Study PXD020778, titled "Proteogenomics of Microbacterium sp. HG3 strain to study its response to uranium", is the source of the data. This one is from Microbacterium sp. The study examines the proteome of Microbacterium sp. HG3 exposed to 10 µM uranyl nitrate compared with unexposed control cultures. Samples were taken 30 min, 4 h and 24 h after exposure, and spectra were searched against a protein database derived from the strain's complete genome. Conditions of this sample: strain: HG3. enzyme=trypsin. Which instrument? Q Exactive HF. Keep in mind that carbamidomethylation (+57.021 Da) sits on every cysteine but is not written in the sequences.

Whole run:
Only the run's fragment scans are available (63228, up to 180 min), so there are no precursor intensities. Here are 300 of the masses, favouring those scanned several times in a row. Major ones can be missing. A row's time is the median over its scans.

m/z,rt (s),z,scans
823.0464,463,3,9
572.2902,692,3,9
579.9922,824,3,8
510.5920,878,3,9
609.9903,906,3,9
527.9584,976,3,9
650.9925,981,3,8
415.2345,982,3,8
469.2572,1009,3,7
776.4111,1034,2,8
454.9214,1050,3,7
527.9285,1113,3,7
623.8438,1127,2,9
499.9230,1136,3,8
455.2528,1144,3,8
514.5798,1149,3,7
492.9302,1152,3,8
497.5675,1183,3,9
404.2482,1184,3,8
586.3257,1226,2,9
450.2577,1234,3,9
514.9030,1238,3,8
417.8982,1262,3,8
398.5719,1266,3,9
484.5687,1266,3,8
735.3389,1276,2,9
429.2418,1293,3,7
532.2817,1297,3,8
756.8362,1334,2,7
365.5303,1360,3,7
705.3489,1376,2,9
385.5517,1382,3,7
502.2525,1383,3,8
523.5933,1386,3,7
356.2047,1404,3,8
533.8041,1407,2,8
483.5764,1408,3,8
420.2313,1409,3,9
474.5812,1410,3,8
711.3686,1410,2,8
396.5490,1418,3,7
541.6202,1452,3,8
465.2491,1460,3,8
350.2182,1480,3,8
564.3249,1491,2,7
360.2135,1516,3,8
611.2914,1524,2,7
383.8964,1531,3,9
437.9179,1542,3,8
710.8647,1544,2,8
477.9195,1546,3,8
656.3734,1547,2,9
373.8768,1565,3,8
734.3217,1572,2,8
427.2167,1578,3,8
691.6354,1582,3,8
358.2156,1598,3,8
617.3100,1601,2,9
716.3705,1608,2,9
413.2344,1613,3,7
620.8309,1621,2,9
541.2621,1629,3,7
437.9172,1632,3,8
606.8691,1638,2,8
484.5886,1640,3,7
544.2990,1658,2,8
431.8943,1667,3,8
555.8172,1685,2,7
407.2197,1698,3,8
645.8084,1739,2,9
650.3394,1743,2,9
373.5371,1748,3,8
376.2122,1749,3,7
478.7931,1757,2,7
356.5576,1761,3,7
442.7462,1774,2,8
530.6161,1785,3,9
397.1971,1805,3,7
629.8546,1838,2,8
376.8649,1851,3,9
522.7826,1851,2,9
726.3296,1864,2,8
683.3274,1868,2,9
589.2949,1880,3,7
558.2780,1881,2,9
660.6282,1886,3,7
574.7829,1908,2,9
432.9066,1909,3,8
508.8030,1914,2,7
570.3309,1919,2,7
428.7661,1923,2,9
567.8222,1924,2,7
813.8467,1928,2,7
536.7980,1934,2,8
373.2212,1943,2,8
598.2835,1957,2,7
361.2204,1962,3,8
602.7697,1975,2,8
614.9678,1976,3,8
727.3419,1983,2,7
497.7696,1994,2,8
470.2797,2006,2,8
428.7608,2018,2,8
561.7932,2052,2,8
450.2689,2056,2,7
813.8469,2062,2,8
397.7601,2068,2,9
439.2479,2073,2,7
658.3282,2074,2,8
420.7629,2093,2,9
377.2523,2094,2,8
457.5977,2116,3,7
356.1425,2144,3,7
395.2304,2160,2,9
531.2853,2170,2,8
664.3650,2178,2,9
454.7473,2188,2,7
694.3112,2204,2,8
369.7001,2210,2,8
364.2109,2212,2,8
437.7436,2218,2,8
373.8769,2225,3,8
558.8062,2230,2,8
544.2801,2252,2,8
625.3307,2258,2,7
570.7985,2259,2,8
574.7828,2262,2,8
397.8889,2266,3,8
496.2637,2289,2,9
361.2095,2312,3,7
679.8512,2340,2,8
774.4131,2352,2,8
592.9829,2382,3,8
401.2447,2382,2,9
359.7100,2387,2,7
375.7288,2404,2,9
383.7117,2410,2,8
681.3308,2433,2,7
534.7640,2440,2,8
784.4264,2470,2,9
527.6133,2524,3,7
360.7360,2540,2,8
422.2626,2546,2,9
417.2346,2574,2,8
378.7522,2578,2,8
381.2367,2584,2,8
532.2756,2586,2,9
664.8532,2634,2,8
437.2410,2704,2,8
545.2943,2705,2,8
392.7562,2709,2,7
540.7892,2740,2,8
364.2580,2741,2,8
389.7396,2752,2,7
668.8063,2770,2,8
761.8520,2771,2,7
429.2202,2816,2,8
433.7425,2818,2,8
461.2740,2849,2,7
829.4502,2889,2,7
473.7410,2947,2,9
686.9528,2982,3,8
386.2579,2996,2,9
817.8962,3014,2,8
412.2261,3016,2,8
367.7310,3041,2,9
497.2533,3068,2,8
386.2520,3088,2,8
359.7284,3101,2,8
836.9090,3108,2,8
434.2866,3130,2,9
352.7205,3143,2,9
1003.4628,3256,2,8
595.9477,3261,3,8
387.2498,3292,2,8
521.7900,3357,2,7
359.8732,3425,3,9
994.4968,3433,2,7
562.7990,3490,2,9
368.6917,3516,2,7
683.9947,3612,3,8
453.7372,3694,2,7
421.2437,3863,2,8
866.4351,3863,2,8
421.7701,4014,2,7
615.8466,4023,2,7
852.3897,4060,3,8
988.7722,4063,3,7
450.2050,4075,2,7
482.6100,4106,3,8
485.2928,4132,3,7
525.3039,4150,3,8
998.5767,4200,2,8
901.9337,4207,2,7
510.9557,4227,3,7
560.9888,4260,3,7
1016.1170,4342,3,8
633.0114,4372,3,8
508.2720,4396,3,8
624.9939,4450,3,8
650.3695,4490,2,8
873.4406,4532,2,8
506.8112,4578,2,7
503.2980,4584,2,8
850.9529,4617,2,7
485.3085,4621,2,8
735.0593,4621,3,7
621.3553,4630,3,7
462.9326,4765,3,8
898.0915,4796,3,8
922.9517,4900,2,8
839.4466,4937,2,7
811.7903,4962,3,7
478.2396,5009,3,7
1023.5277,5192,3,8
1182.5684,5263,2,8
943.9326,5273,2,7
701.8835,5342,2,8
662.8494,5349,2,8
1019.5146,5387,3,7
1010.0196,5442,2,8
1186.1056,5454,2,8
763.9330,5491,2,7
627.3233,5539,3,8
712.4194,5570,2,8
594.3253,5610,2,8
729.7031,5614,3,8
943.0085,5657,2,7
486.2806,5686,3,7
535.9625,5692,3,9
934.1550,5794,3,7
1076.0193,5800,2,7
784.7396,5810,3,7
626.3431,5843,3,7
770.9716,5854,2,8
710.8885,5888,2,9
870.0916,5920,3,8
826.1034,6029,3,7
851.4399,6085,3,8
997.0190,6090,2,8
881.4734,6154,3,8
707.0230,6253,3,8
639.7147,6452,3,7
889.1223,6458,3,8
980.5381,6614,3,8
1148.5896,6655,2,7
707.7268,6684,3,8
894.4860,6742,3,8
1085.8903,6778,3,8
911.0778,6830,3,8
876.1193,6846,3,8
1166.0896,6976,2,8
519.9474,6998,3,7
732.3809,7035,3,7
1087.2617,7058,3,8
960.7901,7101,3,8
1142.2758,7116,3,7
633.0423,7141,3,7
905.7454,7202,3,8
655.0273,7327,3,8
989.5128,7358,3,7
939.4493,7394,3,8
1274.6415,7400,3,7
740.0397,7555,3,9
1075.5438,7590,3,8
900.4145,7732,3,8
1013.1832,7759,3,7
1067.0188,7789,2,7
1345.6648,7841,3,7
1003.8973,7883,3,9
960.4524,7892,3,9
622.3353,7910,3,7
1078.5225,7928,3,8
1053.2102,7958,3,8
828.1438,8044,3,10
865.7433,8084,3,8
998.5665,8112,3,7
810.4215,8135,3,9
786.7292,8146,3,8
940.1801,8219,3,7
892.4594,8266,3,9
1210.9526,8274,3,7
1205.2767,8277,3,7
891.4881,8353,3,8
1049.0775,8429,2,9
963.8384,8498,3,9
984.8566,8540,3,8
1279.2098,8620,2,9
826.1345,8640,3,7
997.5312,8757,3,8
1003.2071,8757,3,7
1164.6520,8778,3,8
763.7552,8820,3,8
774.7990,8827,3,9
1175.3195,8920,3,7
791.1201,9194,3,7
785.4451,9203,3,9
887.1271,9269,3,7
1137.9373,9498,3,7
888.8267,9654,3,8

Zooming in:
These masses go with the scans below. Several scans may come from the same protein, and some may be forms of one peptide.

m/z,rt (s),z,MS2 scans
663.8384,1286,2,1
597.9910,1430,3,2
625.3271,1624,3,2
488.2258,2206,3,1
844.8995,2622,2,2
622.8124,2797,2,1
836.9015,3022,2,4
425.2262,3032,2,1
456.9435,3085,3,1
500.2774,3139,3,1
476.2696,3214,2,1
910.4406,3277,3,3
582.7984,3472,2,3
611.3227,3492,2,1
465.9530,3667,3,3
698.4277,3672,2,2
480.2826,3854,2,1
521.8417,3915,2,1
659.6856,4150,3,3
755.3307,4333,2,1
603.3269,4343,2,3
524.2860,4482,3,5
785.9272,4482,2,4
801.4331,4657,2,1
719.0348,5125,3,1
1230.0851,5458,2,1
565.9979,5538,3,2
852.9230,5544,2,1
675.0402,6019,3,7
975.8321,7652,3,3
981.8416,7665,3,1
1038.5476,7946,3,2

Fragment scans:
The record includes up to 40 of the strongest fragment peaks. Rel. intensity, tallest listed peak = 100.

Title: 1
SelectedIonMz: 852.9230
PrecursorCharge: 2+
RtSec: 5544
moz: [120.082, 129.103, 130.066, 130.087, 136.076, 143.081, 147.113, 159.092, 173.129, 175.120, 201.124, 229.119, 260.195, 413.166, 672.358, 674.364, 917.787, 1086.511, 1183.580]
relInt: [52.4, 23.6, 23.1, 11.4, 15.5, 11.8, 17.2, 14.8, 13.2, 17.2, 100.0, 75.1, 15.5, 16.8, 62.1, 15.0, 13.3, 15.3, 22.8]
Leading candidate: unassigned

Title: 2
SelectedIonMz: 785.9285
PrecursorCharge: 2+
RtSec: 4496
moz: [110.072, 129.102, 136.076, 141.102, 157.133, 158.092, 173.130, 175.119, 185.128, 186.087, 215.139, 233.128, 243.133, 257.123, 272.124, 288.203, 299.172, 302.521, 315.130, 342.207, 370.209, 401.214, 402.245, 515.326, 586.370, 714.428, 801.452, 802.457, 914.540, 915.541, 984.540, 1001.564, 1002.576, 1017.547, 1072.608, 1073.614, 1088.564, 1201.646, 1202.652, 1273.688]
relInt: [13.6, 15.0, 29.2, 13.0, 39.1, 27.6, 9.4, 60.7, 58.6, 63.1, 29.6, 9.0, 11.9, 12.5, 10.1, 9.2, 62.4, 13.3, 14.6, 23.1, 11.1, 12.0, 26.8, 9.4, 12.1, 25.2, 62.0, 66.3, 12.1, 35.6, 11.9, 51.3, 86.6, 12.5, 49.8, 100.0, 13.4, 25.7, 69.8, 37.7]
Leading candidate: LANAEASLSQALNLR (almost certain, 99%)
Source protein: TPM domain-containing protein (PWF71_10320, A0AAJ5V928, Microbacterium maritypicum)
Fragment matches:
mz,ion
175.119,y1+ +R
288.203,y2+ +L
402.245,y3+ +N
515.326,y4+ +L
586.370,y5+ +A
714.428,y6+ +Q
801.452,y7+ +S
914.540,y8+ +L
1001.564,y9+ +S
1072.608,y10+ +A
1201.646,y11+ +E
185.128,b2+ +LA
299.172,b3+ +N
370.209,b4+ +A
158.092,y1-NH3+
984.540,y9-NH3+
157.133,a2+
186.087,internal AN
257.123,internal ANA
272.124,internal AEA
315.130,internal NAE

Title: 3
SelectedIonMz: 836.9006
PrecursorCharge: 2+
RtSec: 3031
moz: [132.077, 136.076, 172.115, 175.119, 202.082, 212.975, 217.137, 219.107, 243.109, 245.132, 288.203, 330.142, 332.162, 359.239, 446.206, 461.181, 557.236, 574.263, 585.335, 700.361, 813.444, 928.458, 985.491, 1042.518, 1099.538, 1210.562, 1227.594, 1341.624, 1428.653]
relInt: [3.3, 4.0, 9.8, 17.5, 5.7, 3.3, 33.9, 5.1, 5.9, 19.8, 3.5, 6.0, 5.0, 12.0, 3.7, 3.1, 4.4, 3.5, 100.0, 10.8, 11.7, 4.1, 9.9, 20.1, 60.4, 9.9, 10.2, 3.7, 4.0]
Leading candidate: MLSNQGGGDIDPEALR (almost certain, 99%)
Fragment matches:
mz,ion
175.119,y1+ +R
288.203,y2+ +L
359.239,y3+ +A
585.335,y5+ +PE
700.361,y6+ +D
813.444,y7+ +I
985.491,y9+ +GD
1042.518,y10+ +G
1099.538,y11+ +G
1227.594,y12+ +Q
1341.624,y13+ +N
1428.653,y14+ +S
245.132,b2+ +ML
332.162,b3+ +S
446.206,b4+ +N
574.263,b5+ +Q
1210.562,y12-NH3+
557.236,b5-NH3+
217.137,a2+
202.082,internal SN
243.109,internal NQ
330.142,internal SNQ

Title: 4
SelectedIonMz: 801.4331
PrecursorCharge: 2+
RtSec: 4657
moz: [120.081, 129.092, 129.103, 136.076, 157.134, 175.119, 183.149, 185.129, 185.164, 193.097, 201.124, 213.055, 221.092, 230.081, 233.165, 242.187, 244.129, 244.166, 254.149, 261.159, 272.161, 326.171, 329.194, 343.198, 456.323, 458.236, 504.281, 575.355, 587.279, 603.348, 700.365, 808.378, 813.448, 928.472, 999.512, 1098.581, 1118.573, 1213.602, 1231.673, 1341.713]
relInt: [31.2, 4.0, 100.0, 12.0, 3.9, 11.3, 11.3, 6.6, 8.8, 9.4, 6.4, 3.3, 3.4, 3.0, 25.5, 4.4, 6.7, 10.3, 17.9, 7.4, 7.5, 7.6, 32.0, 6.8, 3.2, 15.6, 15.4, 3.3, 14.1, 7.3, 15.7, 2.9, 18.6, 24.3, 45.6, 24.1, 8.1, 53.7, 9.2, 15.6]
Leading candidate: FLKDVADLLEEPGR (highly likely, 85%); or FLKDVADILEEPGR (less likely, 10%)
I/L variants: identical fragment masses.
Source protein: Dihydrolipoamide acetyltransferase component of pyruvate dehydrogenase complex (PWF71_08550, A0AAJ5VEG3, Microbacterium maritypicum)
Fragment matches for the first candidate:
mz,ion
175.119,y1+ +R
329.194,y3+ +PG
458.236,y4+ +E
587.279,y5+ +E
700.365,y6+ +L
813.448,y7+ +L
928.472,y8+ +D
999.512,y9+ +A
1098.581,y10+ +V
1213.602,y11+ +D
1341.713,y12+ +K
261.159,b2+ +FL
504.281,b4+ +KD
603.348,b5+ +V
233.165,a2+
575.355,a5+
242.187,internal LK
244.129,internal KD
343.198,internal KDV
120.081,F immonium

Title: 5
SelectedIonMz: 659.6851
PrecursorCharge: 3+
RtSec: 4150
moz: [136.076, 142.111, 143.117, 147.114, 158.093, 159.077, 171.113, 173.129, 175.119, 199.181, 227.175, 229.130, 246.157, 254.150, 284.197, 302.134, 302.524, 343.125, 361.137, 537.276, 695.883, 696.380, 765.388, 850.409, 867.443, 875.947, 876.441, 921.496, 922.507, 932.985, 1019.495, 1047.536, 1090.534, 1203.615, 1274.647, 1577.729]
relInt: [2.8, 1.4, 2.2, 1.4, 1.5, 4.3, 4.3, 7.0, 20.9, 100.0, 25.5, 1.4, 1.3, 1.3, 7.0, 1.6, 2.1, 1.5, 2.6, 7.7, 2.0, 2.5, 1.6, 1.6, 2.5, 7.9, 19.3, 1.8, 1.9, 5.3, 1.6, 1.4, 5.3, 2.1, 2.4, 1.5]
Leading candidate: ILGTSDVALADRVEQYAR (highly likely, 90%)
Fragment matches:
mz,ion
175.119,y1+ +R
246.157,y2+ +A
537.276,y4+ +QY
765.388,y6+ +VE
921.496,y7+ +R
695.883,y12++
875.947,y16++
227.175,b2+ +IL
284.197,b3+ +G
158.093,y1-NH3+
229.130,y2-NH3+
1019.495,y8-NH3+
1090.534,y9-NH3+
1203.615,y10-NH3+
1274.647,y11-NH3+
199.181,a2+
143.117,internal LG-CO
159.077,internal GT
171.113,internal LG
302.134,internal SDV
361.137,internal GTSD
136.076,Y immonium
696.380,y12++ isotope
922.507,y7+ isotope

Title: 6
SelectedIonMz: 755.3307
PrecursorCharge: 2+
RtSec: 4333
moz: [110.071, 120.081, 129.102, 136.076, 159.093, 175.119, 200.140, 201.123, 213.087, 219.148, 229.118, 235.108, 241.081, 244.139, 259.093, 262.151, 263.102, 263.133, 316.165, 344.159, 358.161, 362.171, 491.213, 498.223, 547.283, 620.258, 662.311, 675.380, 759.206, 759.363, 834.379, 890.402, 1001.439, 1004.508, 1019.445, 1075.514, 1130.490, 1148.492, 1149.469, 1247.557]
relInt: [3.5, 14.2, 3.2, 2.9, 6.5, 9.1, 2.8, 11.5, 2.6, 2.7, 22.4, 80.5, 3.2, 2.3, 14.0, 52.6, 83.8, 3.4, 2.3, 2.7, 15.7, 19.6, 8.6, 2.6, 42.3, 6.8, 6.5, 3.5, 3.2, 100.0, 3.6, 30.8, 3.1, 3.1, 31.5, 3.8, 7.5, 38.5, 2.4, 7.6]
Leading candidate: DFVEEMPDGLDSR (almost certain, 99%)
Fragment matches:
mz,ion
175.119,y1+ +R
262.151,y2+ +S
547.283,y5+ +GLD
662.311,y6+ +D
759.363,y7+ +P
890.402,y8+ +M
1019.445,y9+ +E
1148.492,y10+ +E
1247.557,y11+ +V
263.102,b2+ +DF
362.171,b3+ +V
491.213,b4+ +E
620.258,b5+ +E
244.139,y2-H2O+
1001.439,y9-H2O+
344.159,b3-H2O+
235.108,a2+
201.123,internal VE-CO
213.087,internal PD
229.118,internal VE
241.081,internal EE-H2O
259.093,internal EE
358.161,internal VEE
498.223,internal PDGLD
120.081,F immonium

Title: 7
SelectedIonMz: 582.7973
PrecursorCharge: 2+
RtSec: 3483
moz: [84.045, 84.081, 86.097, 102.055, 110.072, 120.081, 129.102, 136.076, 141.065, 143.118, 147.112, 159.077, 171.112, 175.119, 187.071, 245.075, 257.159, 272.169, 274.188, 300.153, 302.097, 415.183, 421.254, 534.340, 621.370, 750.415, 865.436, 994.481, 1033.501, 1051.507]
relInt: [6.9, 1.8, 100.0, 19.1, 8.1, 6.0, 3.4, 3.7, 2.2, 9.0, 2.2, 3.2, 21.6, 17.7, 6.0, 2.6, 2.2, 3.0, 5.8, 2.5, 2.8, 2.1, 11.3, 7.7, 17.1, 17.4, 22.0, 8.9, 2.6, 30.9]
Leading candidate: LGEDESLFVR (almost certain, 99%)
Source protein: Proline dehydrogenase family protein (NMQ05_15905, A0ACD4B523, Microbacterium maritypicum)
Fragment matches:
mz,ion
175.119,y1+ +R
274.188,y2+ +V
421.254,y3+ +F
534.340,y4+ +L
621.370,y5+ +S
750.415,y6+ +E
865.436,y7+ +D
994.481,y8+ +E
1051.507,y9+ +G
171.112,b2+ +LG
300.153,b3+ +E
415.183,b4+ +D
257.159,y2-NH3+
1033.501,y9-H2O+
143.118,a2+
159.077,internal GE-CO
187.071,internal GE
245.075,internal ED
302.097,internal GED
84.045,E-H2O immonium
86.097,L/I immonium
102.055,E immonium
120.081,F immonium

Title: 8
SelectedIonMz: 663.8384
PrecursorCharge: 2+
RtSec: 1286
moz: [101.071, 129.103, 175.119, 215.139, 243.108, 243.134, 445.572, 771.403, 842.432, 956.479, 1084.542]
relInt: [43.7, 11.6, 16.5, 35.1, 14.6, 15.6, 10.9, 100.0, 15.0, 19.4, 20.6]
Leading candidate: LEQNAPQELER (almost certain, 99%)
Source protein: TPM domain-containing protein (PWF71_10320, A0AAJ5V928, Microbacterium maritypicum)
Fragment matches:
mz,ion
175.119,y1+ +R
771.403,y6+
842.432,y7+ +A
956.479,y8+ +N
1084.542,y9+ +Q
243.134,b2+ +LE
215.139,a2+
243.108,internal QN
101.071,Q immonium

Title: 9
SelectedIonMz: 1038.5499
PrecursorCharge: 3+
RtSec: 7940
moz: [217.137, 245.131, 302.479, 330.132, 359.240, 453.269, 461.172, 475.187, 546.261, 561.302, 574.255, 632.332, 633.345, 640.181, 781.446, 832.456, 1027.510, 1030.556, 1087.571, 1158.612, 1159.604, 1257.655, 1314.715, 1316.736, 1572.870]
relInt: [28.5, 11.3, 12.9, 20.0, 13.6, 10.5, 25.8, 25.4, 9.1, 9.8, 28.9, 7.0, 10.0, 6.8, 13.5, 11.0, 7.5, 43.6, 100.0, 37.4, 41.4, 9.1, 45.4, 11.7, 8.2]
Leading candidate: M[Oxidation]ITDVPILESLQSVGSIGVAGPTSLASDALR (highly likely, 90%)
Fragment matches:
mz,ion
359.240,y3+ +ALR
561.302,y5+ +SD
632.332,y6+ +A
832.456,y8+ +SL
1030.556,y10+ +PT
1087.571,y11+ +G
1158.612,y12+ +A
1257.655,y13+ +V
1314.715,y14+ +G
453.269,internal PILE

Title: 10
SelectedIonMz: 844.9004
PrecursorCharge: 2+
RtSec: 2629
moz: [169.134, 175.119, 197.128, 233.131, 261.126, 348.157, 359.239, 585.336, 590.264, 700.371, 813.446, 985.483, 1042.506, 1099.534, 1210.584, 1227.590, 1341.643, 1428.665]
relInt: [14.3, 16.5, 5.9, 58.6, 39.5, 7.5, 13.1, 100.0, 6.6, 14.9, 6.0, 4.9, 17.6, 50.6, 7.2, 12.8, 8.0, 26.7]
Compared with scan 3, the neutral mass is about 16.00 Da heavier. Shared peaks include that scan's y6+, y7+, y9+, y10+, y11+, y12+, y13+ and y14+. Moved by the same mass: scan 3's b2+ to 261.126, b3+ to 348.157, b5+ to 590.264.
Leading candidate: M[Oxidation]LSNQGGGDIDPEALR (almost certain, 99%)
Fragment matches:
mz,ion
175.119,y1+ +R
359.239,y3+ +AL
585.336,y5+ +PE
700.371,y6+ +D
813.446,y7+ +I
985.483,y9+ +GD
1042.506,y10+ +G
1099.534,y11+ +G
1227.590,y12+ +Q
1341.643,y13+ +N
1428.665,y14+ +S
261.126,b2+ +M[Oxidation]L
348.157,b3+ +S
590.264,b5+ +NQ
1210.584,y12-NH3+
197.128,b2-CH4SO+
233.131,a2+

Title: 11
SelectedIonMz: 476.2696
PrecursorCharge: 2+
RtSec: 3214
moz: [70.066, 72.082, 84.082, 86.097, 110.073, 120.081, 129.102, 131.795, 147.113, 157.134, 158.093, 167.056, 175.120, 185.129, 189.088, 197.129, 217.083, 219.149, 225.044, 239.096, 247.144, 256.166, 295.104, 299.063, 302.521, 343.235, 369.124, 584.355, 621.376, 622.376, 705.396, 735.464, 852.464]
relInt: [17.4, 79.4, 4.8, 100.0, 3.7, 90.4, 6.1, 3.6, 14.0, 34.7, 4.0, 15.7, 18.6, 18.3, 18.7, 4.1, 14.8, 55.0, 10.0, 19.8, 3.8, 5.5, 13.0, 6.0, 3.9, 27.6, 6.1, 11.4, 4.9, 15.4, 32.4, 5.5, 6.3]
Leading candidate: VFGASFPVK (almost certain, 98%)
Source protein: DUF262 domain-containing protein (PWF71_07480, A0AAJ5VE26, Microbacterium maritypicum)
Fragment matches:
mz,ion
147.113,y1+ +K
343.235,y3+ +PV
705.396,y7+
852.464,y8+ +F
247.144,b2+ +VF
129.102,y1-H2O+
219.149,a2+
197.129,internal PV
70.066,P immonium
72.082,V immonium
84.082,K-NH3 immonium
120.081,F immonium

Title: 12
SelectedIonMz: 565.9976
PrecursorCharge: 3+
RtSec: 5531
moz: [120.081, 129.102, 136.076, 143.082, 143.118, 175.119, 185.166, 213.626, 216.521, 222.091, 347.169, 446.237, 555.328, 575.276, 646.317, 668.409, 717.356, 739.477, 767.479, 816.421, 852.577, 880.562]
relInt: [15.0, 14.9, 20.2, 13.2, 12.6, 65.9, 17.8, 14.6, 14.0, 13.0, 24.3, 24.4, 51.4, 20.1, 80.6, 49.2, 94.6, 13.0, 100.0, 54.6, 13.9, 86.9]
Leading candidate: RLGIDLVLVAAEVGDR (almost certain, 99%)
Source protein: a variant or close relative of Dihydrolipoamide acetyltransferase component of pyruvate dehydrogenase complex (PWF71_08550, A0AAJ5VEG3, Microbacterium maritypicum)
Fragment matches:
mz,ion
175.119,y1+ +R
347.169,y3+ +GD
446.237,y4+ +V
575.276,y5+ +E
646.317,y6+ +A
717.356,y7+ +A
816.421,y8+ +V
555.328,b5+
668.409,b6+ +L
767.479,b7+ +V
880.562,b8+ +L
143.082,internal AA

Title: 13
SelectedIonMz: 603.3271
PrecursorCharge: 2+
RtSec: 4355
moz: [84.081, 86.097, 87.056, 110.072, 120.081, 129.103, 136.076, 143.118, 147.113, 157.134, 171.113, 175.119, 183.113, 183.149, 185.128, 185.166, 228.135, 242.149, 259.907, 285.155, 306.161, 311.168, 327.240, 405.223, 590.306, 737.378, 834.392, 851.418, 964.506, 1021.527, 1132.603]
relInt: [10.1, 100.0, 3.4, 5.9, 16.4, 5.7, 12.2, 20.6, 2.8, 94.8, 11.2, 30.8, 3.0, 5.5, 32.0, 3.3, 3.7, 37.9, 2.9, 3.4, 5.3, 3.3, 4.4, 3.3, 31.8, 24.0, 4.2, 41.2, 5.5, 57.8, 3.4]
Leading candidate: AIGLNFGQVMR (almost certain, 99%)
Source protein: Amino acid ABC transporter permease (NMQ05_06640, A0ACD4B9R8, Microbacterium maritypicum)
Fragment matches:
mz,ion
175.119,y1+ +R
306.161,y2+ +M
405.223,y3+ +V
590.306,y5+ +GQ
737.378,y6+ +F
851.418,y7+ +N
964.506,y8+ +L
1021.527,y9+ +G
185.128,b2+ +AI
242.149,b3+ +G
834.392,y7-NH3+
157.134,a2+
143.118,internal IG-CO
171.113,internal IG
228.135,internal LN
285.155,internal GLN
86.097,L/I immonium
87.056,N immonium
120.081,F immonium

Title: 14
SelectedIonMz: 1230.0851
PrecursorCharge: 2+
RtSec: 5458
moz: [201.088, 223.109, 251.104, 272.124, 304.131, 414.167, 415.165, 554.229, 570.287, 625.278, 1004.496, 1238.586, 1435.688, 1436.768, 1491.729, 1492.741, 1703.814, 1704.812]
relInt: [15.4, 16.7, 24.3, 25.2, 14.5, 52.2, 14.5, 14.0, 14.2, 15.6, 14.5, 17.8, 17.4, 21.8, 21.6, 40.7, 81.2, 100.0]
Leading candidate: SYYISAAPDGPVSFGQLDSIEDK (highly likely, 90%)
Source protein: TPM domain-containing protein (PWF71_10320, A0AAJ5V928, Microbacterium maritypicum)
Fragment matches:
mz,ion
1004.496,y9+
1238.586,y11+ +SF
1491.729,y14+ +GPV
1703.814,y16+ +PD
251.104,b2+ +SY
414.167,b3+ +Y
223.109,a2+
1704.812,y16+ isotope

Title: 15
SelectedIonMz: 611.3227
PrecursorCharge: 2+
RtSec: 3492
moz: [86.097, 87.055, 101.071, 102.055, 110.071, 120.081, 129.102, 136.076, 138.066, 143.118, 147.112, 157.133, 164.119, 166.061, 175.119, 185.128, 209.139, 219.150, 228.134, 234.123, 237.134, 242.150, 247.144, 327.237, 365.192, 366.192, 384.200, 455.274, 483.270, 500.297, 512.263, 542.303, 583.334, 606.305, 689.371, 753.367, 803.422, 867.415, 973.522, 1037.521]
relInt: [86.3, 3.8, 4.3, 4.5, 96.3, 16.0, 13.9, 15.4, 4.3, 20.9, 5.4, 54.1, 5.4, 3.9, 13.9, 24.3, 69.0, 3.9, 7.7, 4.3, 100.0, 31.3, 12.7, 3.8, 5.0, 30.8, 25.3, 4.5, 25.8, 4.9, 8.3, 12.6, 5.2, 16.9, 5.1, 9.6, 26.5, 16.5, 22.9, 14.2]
Against scan 13, the neutral mass is about 15.99 Da heavier. Shared peaks include that scan's b2+, b3+ and y1+. Shifted by that mass: scan 13's y5+ to 606.305, y6+ to 753.367, y7+ to 867.415, y9+ to 1037.521.
Leading candidate: AIGLNFGQVM[Oxidation]R (almost certain, 99%)
Source protein: Amino acid ABC transporter permease (NMQ05_06640, A0ACD4B9R8, Microbacterium maritypicum)
Fragment matches:
mz,ion
175.119,y1+ +R
606.305,y5+
753.367,y6+ +F
867.415,y7+ +N
1037.521,y9+ +GL
185.128,b2+ +AI
242.150,b3+ +G
542.303,y5-CH4SO+
689.371,y6-CH4SO+
803.422,y7-CH4SO+
973.522,y9-CH4SO+
157.133,a2+
86.097,L/I immonium
87.055,N immonium
101.071,Q immonium
120.081,F immonium

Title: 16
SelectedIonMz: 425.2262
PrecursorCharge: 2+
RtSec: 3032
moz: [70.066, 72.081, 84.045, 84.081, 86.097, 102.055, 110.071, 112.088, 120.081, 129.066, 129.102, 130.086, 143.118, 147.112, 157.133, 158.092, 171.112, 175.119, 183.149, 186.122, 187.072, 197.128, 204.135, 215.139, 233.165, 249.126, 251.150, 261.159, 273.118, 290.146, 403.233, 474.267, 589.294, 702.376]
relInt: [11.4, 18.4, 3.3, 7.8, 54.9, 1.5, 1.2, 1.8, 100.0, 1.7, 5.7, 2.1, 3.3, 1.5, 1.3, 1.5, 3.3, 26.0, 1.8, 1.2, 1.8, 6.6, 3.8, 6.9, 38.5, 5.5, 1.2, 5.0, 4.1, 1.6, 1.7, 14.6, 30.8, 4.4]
Leading candidate: FLDALDR (almost certain, 99%)
Source protein: Proline dehydrogenase family protein (NMQ05_15905, A0ACD4B523, Microbacterium maritypicum)
Fragment matches:
mz,ion
175.119,y1+ +R
290.146,y2+ +D
403.233,y3+ +L
474.267,y4+ +A
589.294,y5+ +D
702.376,y6+ +L
261.159,b2+ +FL
158.092,y1-NH3+
273.118,y2-NH3+
233.165,a2+
187.072,internal DA
86.097,L/I immonium
112.088,R-NH3 immonium
120.081,F immonium

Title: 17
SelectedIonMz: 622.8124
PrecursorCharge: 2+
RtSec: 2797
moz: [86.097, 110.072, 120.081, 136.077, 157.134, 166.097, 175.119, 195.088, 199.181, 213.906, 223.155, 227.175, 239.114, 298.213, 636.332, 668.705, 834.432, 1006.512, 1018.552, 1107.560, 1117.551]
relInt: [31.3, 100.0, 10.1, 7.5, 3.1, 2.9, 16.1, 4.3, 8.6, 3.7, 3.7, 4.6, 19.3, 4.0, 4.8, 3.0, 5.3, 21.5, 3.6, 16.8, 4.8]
Leading candidate: HTGEAIGAFWR (highly likely, 90%)
Source protein: DUF262 domain-containing protein (PWF71_07480, A0AAJ5VE26, Microbacterium maritypicum)
Fragment matches:
mz,ion
175.119,y1+ +R
636.332,y5+
1006.512,y9+
1107.560,y10+ +T
239.114,b2+ +HT
86.097,L/I immonium
110.072,H immonium
120.081,F immonium

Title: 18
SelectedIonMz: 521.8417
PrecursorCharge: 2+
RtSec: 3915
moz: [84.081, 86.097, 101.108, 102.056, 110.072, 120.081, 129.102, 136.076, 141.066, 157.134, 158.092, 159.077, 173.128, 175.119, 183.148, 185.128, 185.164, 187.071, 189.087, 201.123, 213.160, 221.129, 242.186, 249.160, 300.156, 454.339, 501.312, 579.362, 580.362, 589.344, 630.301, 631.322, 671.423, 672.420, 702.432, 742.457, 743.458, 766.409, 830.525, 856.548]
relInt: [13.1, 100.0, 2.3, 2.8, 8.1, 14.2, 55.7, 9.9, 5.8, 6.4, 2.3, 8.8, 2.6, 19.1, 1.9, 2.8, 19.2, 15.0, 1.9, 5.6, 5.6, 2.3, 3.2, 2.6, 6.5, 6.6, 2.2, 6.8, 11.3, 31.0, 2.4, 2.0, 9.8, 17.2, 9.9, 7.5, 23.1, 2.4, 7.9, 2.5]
Leading candidate: VLKLPIFGR (almost certain, 98%)
Source protein: RNA methyltransferase (NMQ05_06610, A0ACD4BAA6, Microbacterium maritypicum)
Fragment matches:
mz,ion
175.119,y1+ +R
589.344,y5+
702.432,y6+ +L
830.525,y7+ +K
213.160,b2+ +VL
454.339,b4+ +KL
158.092,y1-NH3+
185.164,a2+
242.186,internal LK
84.081,K-NH3 immonium
86.097,L/I immonium
101.108,K immonium
120.081,F immonium

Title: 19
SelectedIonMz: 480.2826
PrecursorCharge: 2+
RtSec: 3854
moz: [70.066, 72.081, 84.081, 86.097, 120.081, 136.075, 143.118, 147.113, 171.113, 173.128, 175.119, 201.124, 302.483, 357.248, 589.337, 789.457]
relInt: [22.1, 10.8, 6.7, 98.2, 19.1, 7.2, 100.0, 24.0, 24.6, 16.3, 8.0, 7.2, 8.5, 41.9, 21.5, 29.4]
Leading candidate: GLSLTMPLK (almost certain, 98%)
Source protein: Shikimate dehydrogenase (RSA3_18155, A0A147F264, Microbacterium testaceum)
Fragment matches:
mz,ion
147.113,y1+ +K
357.248,y3+ +PL
589.337,y5+ +TM
789.457,y7+ +SL
171.113,b2+ +GL
143.118,a2+
173.128,internal LS-CO
201.124,internal LS
70.066,P immonium
84.081,K-NH3 immonium
86.097,L/I immonium

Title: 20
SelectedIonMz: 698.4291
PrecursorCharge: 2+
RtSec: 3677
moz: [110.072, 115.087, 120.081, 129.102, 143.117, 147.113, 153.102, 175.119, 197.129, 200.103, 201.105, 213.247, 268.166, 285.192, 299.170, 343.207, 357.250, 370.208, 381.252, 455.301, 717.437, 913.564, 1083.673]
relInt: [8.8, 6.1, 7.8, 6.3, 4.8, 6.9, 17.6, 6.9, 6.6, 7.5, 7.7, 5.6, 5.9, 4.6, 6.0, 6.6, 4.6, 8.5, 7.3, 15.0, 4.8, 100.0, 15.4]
Leading candidate: AAGLGLPVFVKPAR (almost certain, 99%)
Fragment matches:
mz,ion
175.119,y1+ +R
343.207,y3+ +PA
717.437,y6+ +FVK
913.564,y8+ +PV
1083.673,y10+ +GL
200.103,b3+ +AAG
370.208,b5+ +LG
115.087,a2+
197.129,internal PV
268.166,internal GLP
299.170,internal AGLG
381.252,internal LGLP
120.081,F immonium

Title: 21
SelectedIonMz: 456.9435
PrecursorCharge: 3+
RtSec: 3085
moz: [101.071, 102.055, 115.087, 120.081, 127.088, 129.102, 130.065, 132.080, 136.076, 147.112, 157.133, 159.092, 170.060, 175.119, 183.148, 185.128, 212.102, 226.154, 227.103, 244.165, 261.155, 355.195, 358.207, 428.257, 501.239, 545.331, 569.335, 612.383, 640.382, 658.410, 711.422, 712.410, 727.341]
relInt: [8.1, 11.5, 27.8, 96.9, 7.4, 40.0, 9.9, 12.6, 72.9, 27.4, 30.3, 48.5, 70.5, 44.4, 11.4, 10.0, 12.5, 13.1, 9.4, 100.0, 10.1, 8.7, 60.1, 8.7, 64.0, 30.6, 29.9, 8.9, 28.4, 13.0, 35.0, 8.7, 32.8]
Leading candidate: IRGEIAALTSLPK (almost certain, 99%)
Fragment matches:
mz,ion
147.112,y1+ +K
244.165,y2+ +P
545.331,y5+ +TSL
658.410,y6+ +L
569.335,b5+
640.382,b6+ +A
711.422,b7+ +A
129.102,y1-H2O+
226.154,y2-H2O+
712.410,y7-NH3+
127.088,b2-NH3++
612.383,a6+
102.055,E immonium

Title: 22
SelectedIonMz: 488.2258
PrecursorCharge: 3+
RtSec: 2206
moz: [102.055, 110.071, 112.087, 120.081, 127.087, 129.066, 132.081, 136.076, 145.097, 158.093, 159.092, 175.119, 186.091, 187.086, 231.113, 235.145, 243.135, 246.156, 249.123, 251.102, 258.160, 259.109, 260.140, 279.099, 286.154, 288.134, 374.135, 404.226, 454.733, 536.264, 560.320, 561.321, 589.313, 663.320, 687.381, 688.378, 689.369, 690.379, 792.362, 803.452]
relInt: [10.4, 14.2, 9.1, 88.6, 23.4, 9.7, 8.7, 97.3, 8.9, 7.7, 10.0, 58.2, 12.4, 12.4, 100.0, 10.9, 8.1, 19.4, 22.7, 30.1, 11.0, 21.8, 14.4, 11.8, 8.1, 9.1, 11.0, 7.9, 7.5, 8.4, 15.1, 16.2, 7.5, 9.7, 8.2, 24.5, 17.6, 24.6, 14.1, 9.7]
Leading candidate: EFDYVEYRGER (highly likely, 90%)
Source protein: DUF262 domain-containing protein (PWF71_07480, A0AAJ5VE26, Microbacterium maritypicum)
Fragment matches:
mz,ion
175.119,y1+ +R
454.733,y7++
536.264,y8++ +Y
158.093,y1-NH3+
286.154,y2-H2O+
663.320,y5-NH3+
792.362,y6-NH3+
259.109,b2-H2O+
374.135,b3-H2O+
102.055,a1+
249.123,a2+
251.102,internal DY-CO
279.099,internal DY
112.087,R-NH3 immonium
120.081,F immonium
136.076,Y immonium

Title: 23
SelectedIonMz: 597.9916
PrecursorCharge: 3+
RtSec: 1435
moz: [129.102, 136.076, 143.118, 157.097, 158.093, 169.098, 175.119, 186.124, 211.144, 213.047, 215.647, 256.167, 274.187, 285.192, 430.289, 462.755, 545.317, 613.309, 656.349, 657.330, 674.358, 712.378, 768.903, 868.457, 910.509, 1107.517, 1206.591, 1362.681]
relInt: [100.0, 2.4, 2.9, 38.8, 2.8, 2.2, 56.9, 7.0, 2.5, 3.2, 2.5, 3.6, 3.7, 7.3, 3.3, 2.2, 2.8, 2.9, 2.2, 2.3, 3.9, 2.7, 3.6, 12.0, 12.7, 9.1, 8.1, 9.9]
Leading candidate: GVVGGNLRDHIEDVRR (highly likely, 90%)
Fragment matches:
mz,ion
175.119,y1+ +R
430.289,y3+ +VR
215.647,y3++
545.317,y4+ +D
674.358,y5+ +E
462.755,y7++ +HI
768.903,y13++
157.097,b2+ +GV
256.167,b3+ +V
868.457,b9+
1362.681,b13+
158.093,y1-NH3+
656.349,y5-H2O+
657.330,y5-NH3+
129.102,a2+

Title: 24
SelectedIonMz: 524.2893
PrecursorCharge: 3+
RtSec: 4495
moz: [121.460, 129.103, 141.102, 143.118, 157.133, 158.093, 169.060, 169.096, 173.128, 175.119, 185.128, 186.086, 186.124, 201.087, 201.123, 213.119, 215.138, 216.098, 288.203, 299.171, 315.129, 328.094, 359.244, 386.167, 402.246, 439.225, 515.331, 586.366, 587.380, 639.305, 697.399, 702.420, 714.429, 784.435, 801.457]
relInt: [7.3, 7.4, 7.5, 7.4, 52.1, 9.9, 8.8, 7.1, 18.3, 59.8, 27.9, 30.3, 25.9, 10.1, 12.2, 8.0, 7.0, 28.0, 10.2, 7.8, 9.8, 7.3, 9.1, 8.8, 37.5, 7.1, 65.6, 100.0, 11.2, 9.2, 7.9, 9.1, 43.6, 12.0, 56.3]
The same neutral mass as scan 2, at another charge and at about the same time. Shared peaks include that scan's b3+, y1+, y2+, y3+, y4+, y5+, y6+ and y7+.
Leading candidate: LANAEASLSQALNLR (almost certain, 99%)
Source protein: TPM domain-containing protein (PWF71_10320, A0AAJ5V928, Microbacterium maritypicum)
Fragment matches:
mz,ion
175.119,y1+ +R
288.203,y2+ +L
402.246,y3+ +N
515.331,y4+ +L
586.366,y5+ +A
714.429,y6+ +Q
801.457,y7+ +S
185.128,b2+ +LA
299.171,b3+ +N
158.093,y1-NH3+
697.399,y6-NH3+
784.435,y7-NH3+
639.305,b7-H2O+
157.133,a2+
173.128,internal SL-CO
186.086,internal AN
201.087,internal AE
201.123,internal SL
216.098,internal SQ
315.129,internal NAE
386.167,internal ANAE

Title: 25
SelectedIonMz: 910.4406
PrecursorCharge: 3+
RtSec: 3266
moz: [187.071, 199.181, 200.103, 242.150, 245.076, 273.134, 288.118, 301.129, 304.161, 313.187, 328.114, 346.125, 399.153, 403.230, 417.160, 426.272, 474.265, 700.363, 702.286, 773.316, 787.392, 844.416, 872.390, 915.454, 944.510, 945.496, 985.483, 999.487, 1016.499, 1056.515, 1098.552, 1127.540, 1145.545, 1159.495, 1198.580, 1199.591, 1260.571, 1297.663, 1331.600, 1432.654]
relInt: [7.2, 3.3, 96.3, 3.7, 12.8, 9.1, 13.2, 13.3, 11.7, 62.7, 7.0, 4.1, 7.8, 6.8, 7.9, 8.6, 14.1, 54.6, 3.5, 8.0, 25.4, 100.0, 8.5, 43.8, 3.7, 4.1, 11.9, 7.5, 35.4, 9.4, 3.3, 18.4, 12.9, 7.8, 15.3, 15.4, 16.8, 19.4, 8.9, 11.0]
Leading candidate: AQLLGYDSHAAAVTADETAGSPEAVER (almost certain, 99%)
Fragment matches:
mz,ion
304.161,y2+ +ER
403.230,y3+ +V
474.265,y4+ +A
700.363,y6+ +PE
787.392,y7+ +S
844.416,y8+ +G
915.454,y9+ +A
1016.499,y10+ +T
1145.545,y11+ +E
1260.571,y12+ +D
1331.600,y13+ +A
1432.654,y14+ +T
200.103,b2+ +AQ
313.187,b3+ +L
426.272,b4+ +L
985.483,b9+
1056.515,b10+ +A
1127.540,b11+ +A
1198.580,b12+ +A
1297.663,b13+ +V
187.071,internal AD
242.150,internal QL
245.076,internal DE
288.118,internal TAD
328.114,internal DET-H2O
346.125,internal DET
417.160,internal TADE
1199.591,b12+ isotope

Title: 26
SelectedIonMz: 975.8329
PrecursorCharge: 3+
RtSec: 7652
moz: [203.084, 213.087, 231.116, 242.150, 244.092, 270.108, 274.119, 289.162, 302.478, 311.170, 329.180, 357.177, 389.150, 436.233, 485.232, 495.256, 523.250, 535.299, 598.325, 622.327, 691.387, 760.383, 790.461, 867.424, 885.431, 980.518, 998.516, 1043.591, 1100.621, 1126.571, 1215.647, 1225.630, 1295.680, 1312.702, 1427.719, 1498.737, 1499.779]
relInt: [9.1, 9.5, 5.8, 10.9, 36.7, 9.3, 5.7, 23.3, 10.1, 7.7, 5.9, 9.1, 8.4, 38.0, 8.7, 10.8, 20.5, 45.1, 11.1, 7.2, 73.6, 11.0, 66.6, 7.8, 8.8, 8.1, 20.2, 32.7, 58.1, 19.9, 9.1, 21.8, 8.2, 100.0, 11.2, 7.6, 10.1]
Leading candidate: GGEIQLTDALQVMAADPDGPGVVGVVFGGR (almost certain, 99%)
Fragment matches:
mz,ion
289.162,y3+ +GGR
436.233,y4+ +F
535.299,y5+ +V
691.387,y7+ +GV
790.461,y8+ +V
1043.591,y11+ +PGV
1100.621,y12+ +G
1215.647,y13+ +D
1312.702,y14+ +P
244.092,b3+ +GGE
357.177,b4+ +I
485.232,b5+ +Q
598.325,b6+ +L
885.431,b9+ +TDA
998.516,b10+ +L
1126.571,b11+ +Q
1225.630,b12+ +V
1427.719,b14+ +MA
1295.680,y14-NH3+
867.424,b9-H2O+
329.180,a4+
203.084,internal MA
213.087,internal DP
231.116,internal VM
242.150,internal IQ
270.108,internal PDG
311.170,internal GPGV
389.150,internal MAAD
523.250,internal PDGPGV

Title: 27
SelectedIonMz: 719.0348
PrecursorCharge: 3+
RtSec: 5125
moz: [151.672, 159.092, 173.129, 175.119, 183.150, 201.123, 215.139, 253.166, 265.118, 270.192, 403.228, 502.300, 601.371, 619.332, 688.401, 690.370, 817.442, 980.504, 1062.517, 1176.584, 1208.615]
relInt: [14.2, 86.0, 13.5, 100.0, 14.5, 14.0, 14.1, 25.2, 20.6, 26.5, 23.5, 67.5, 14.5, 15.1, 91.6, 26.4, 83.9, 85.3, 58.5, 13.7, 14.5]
Leading candidate: LRPHDAWADLYESVVLDR (almost certain, 99%)
Source protein: DUF262 domain-containing protein (PWF71_07480, A0AAJ5VE26, Microbacterium maritypicum)
Fragment matches:
mz,ion
175.119,y1+ +R
403.228,y3+ +LD
502.300,y4+ +V
601.371,y5+ +V
688.401,y6+ +S
817.442,y7+ +E
980.504,y8+ +Y
1208.615,y10+ +DL
270.192,b2+ +LR
619.332,b5+ +PHD
690.370,b6+ +A
1062.517,b9+ +WAD
253.166,b2-NH3+
159.092,W immonium

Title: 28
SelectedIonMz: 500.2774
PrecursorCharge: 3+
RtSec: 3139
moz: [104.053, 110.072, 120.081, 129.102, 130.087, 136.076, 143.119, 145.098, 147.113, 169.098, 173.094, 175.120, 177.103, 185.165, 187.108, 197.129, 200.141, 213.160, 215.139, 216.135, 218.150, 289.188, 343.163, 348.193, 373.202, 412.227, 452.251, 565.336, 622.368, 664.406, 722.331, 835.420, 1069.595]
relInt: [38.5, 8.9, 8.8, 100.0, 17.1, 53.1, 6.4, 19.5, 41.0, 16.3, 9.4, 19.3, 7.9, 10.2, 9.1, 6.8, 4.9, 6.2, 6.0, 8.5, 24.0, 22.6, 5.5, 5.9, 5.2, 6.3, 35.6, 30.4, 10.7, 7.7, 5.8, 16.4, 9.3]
Leading candidate: VDSKYELVIYAAK (almost certain, 99%)
Source protein: DNA-directed RNA polymerase subunit omega (rpoZ, A0A4Y4BA48, Microbacterium maritypicum)
Fragment matches:
mz,ion
147.113,y1+ +K
218.150,y2+ +A
289.188,y3+ +A
145.098,y3++
452.251,y4+ +Y
565.336,y5+ +I
664.406,y6+ +V
1069.595,y9+ +YEL
722.331,b6+
835.420,b7+ +L
129.102,y1-H2O+
130.087,y1-NH3+
200.141,y2-H2O+
187.108,a2+
185.165,internal LV-CO
213.160,internal LV
216.135,internal SK
348.193,internal IYA
136.076,Y immonium

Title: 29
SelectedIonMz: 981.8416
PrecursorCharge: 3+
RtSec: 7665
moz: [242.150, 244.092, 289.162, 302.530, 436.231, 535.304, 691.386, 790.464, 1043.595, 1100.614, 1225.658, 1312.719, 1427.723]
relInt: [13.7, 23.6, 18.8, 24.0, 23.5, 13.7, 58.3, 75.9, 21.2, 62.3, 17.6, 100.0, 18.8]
Leading candidate: GGEIQLTDALQVM[Oxidation]AADPDGPGVVGVVFGGR as its M+2 isotope (highly likely, 90%)
Fragment matches:
mz,ion
289.162,y3+ +GGR
436.231,y4+ +F
535.304,y5+ +V
691.386,y7+ +GV
790.464,y8+ +V
1043.595,y11+ +PGV
1100.614,y12+ +G
1312.719,y14+ +PD
1427.723,y15+ +D
244.092,b3+ +GGE
1225.658,b12+
242.150,internal IQ

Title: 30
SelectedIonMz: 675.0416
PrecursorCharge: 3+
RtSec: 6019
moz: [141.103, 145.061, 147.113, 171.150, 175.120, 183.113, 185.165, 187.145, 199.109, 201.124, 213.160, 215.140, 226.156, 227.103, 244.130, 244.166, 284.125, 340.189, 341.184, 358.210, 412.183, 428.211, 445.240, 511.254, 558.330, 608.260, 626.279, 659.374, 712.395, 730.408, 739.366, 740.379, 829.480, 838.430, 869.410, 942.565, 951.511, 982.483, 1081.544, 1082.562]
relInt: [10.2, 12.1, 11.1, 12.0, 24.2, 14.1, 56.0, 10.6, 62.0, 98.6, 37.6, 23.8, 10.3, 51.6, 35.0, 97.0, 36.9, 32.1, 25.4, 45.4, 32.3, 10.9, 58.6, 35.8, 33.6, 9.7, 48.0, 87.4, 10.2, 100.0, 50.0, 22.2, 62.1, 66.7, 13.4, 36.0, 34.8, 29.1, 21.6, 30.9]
Leading candidate: SGVPADQVDLVIVATISNPK (almost certain, 99%)
Fragment matches:
mz,ion
147.113,y1+ +K
244.166,y2+ +P
358.210,y3+ +N
445.240,y4+ +S
558.330,y5+ +I
659.374,y6+ +T
730.408,y7+ +A
829.480,y8+ +V
942.565,y9+ +I
145.061,b2+ +SG
244.130,b3+ +V
341.184,b4+ +P
869.410,b9+
982.483,b10+ +L
226.156,y2-H2O+
428.211,y4-NH3+
712.395,y7-H2O+
183.113,internal IS-H2O
185.165,internal LV-CO
187.145,internal TI-CO
201.124,internal IS
213.160,internal LV
215.140,internal TI
284.125,internal PAD
412.183,internal PADQ
511.254,internal PADQV
626.279,internal PADQVD

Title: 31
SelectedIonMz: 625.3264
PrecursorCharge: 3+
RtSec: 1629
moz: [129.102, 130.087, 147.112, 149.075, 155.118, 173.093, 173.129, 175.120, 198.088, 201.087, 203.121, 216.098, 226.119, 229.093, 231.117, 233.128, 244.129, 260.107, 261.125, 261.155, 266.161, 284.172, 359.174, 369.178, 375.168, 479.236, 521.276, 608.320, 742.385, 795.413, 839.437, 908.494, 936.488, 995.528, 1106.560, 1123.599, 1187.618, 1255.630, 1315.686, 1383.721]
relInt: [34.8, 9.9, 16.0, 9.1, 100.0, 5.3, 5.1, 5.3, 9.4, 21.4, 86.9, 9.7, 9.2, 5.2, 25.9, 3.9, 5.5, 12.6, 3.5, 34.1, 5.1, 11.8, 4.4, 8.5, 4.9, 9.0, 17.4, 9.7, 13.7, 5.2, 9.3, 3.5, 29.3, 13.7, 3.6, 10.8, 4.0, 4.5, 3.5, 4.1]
Leading candidate: VMQSLGAPRPTTNPYNK (highly likely, 90%)
Source protein: Glycosyltransferase 2-like domain-containing protein (MLI01_16540, A0A4Y4B7K1, Microbacterium maritypicum)
Fragment matches:
mz,ion
147.112,y1+ +K
261.155,y2+ +N
521.276,y4+ +PY
1187.618,y10+
1315.686,y12+ +GA
231.117,b2+ +VM
359.174,b3+ +Q
129.102,y1-H2O+
130.087,y1-NH3+
244.129,y2-NH3+
203.121,a2+
226.119,internal GAP
375.168,internal NPY

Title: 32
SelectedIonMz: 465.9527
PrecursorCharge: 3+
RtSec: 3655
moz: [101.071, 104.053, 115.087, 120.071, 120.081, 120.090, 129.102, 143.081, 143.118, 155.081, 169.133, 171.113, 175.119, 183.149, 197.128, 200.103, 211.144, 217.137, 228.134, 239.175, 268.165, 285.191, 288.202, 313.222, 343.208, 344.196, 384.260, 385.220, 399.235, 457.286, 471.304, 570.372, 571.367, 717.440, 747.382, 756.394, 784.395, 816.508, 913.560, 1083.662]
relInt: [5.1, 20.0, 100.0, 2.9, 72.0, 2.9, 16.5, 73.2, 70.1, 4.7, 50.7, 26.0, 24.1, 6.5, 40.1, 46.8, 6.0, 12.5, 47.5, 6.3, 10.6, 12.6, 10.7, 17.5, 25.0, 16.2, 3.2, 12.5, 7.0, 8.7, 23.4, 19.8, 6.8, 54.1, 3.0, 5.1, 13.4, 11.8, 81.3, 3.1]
Same neutral mass as scan 20, at another charge and at about the same time. Recurring here: scan 20's b3+, y1+, y3+, y6+, y8+ and y10+.
Leading candidate: AAGLGLPVFVKPAR (almost certain, 99%)
Fragment matches:
mz,ion
175.119,y1+ +R
343.208,y3+ +PA
471.304,y4+ +K
570.372,y5+ +V
717.440,y6+ +F
816.508,y7+ +V
913.560,y8+ +P
457.286,y8++
1083.662,y10+ +GL
143.081,b2+ +AA
200.103,b3+ +G
115.087,a2+
143.118,internal GL-CO
169.133,internal PV-CO
171.113,internal GL
183.149,internal LP-CO
197.128,internal PV
211.144,internal LP
228.134,internal GLG
268.165,internal GLP
344.196,internal PVF
120.081,F immonium

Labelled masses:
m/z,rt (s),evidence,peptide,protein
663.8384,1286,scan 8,LEQNAPQELER,TPM domain-containing protein (A0AAJ5V928)
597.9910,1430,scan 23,GVVGGNLRDHIEDVRR,-
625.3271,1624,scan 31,VMQSLGAPRPTTNPYNK,Glycosyltransferase 2-like domain-containing protein (A0A4Y4B7K1)
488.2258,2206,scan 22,EFDYVEYRGER,DUF262 domain-containing protein (A0AAJ5VE26)
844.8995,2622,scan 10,M[Oxidation]LSNQGGGDIDPEALR,-
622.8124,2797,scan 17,HTGEAIGAFWR,DUF262 domain-containing protein (A0AAJ5VE26)
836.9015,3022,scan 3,MLSNQGGGDIDPEALR,-
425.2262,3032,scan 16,FLDALDR,Proline dehydrogenase family protein (A0ACD4B523)
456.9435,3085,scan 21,IRGEIAALTSLPK,-
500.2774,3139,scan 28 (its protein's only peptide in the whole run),VDSKYELVIYAAK,rpoZ (rests on one peptide)
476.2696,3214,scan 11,VFGASFPVK,DUF262 domain-containing protein (A0AAJ5VE26)
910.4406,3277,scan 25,AQLLGYDSHAAAVTADETAGSPEAVER,-
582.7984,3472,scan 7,LGEDESLFVR,Proline dehydrogenase family protein (A0ACD4B523)
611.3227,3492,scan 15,AIGLNFGQVM[Oxidation]R,Amino acid ABC transporter permease (A0ACD4B9R8)
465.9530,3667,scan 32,AAGLGLPVFVKPAR,-
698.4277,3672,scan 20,AAGLGLPVFVKPAR,-
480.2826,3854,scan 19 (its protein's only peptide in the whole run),GLSLTMPLK,Shikimate dehydrogenase (A0A147F264) (rests on one peptide)
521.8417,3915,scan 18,VLKLPIFGR,RNA methyltransferase (A0ACD4BAA6)
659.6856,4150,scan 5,ILGTSDVALADRVEQYAR,-
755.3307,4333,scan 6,DFVEEMPDGLDSR,-
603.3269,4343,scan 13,AIGLNFGQVMR,Amino acid ABC transporter permease (A0ACD4B9R8)
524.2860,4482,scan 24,LANAEASLSQALNLR,TPM domain-containing protein (A0AAJ5V928)
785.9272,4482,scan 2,LANAEASLSQALNLR,TPM domain-containing protein (A0AAJ5V928)
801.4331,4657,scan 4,FLKDVADLLEEPGR,Dihydrolipoamide acetyltransferase component of pyruvate dehydrogenase complex (A0AAJ5VEG3)
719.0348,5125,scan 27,LRPHDAWADLYESVVLDR,DUF262 domain-containing protein (A0AAJ5VE26)
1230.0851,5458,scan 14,SYYISAAPDGPVSFGQLDSIEDK,TPM domain-containing protein (A0AAJ5V928)
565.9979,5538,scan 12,RLGIDLVLVAAEVGDR,a variant or close relative of Dihydrolipoamide acetyltransferase component of pyruvate dehydrogenase complex (A0AAJ5VEG3)
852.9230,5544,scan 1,no label,-
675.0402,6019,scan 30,SGVPADQVDLVIVATISNPK,-
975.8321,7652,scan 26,GGEIQLTDALQVMAADPDGPGVVGVVFGGR,-
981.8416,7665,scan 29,GGEIQLTDALQVM[Oxidation]AADPDGPGVVGVVFGGR as its M+2 isotope,-
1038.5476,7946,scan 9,M[Oxidation]ITDVPILESLQSVGSIGVAGPTSLASDALR,-

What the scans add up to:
- Scans 2, 8, 14 and 24: 3 peptides of TPM domain-containing protein (PWF71_10320, A0AAJ5V928, Microbacterium maritypicum). These scans cover residues 110-132, 318-328 and 547-561 of its 680 residues.
- Scans 4 and 12: 2 peptides of Dihydrolipoamide acetyltransferase component of pyruvate dehydrogenase complex (PWF71_08550, A0AAJ5VEG3, Microbacterium maritypicum) or of its close relatives.
- Scans 7 and 16: 2 peptides of Proline dehydrogenase family protein (NMQ05_15905, A0ACD4B523, Microbacterium maritypicum). These scans cover residues 427-436 and 441-447 of its 1216 residues.
- Scans 11, 17, 22 and 27: 4 peptides of DUF262 domain-containing protein (PWF71_07480, A0AAJ5VE26, Microbacterium maritypicum). These scans cover residues 127-144, 240-250, 483-491 and 565-575 of its 667 residues.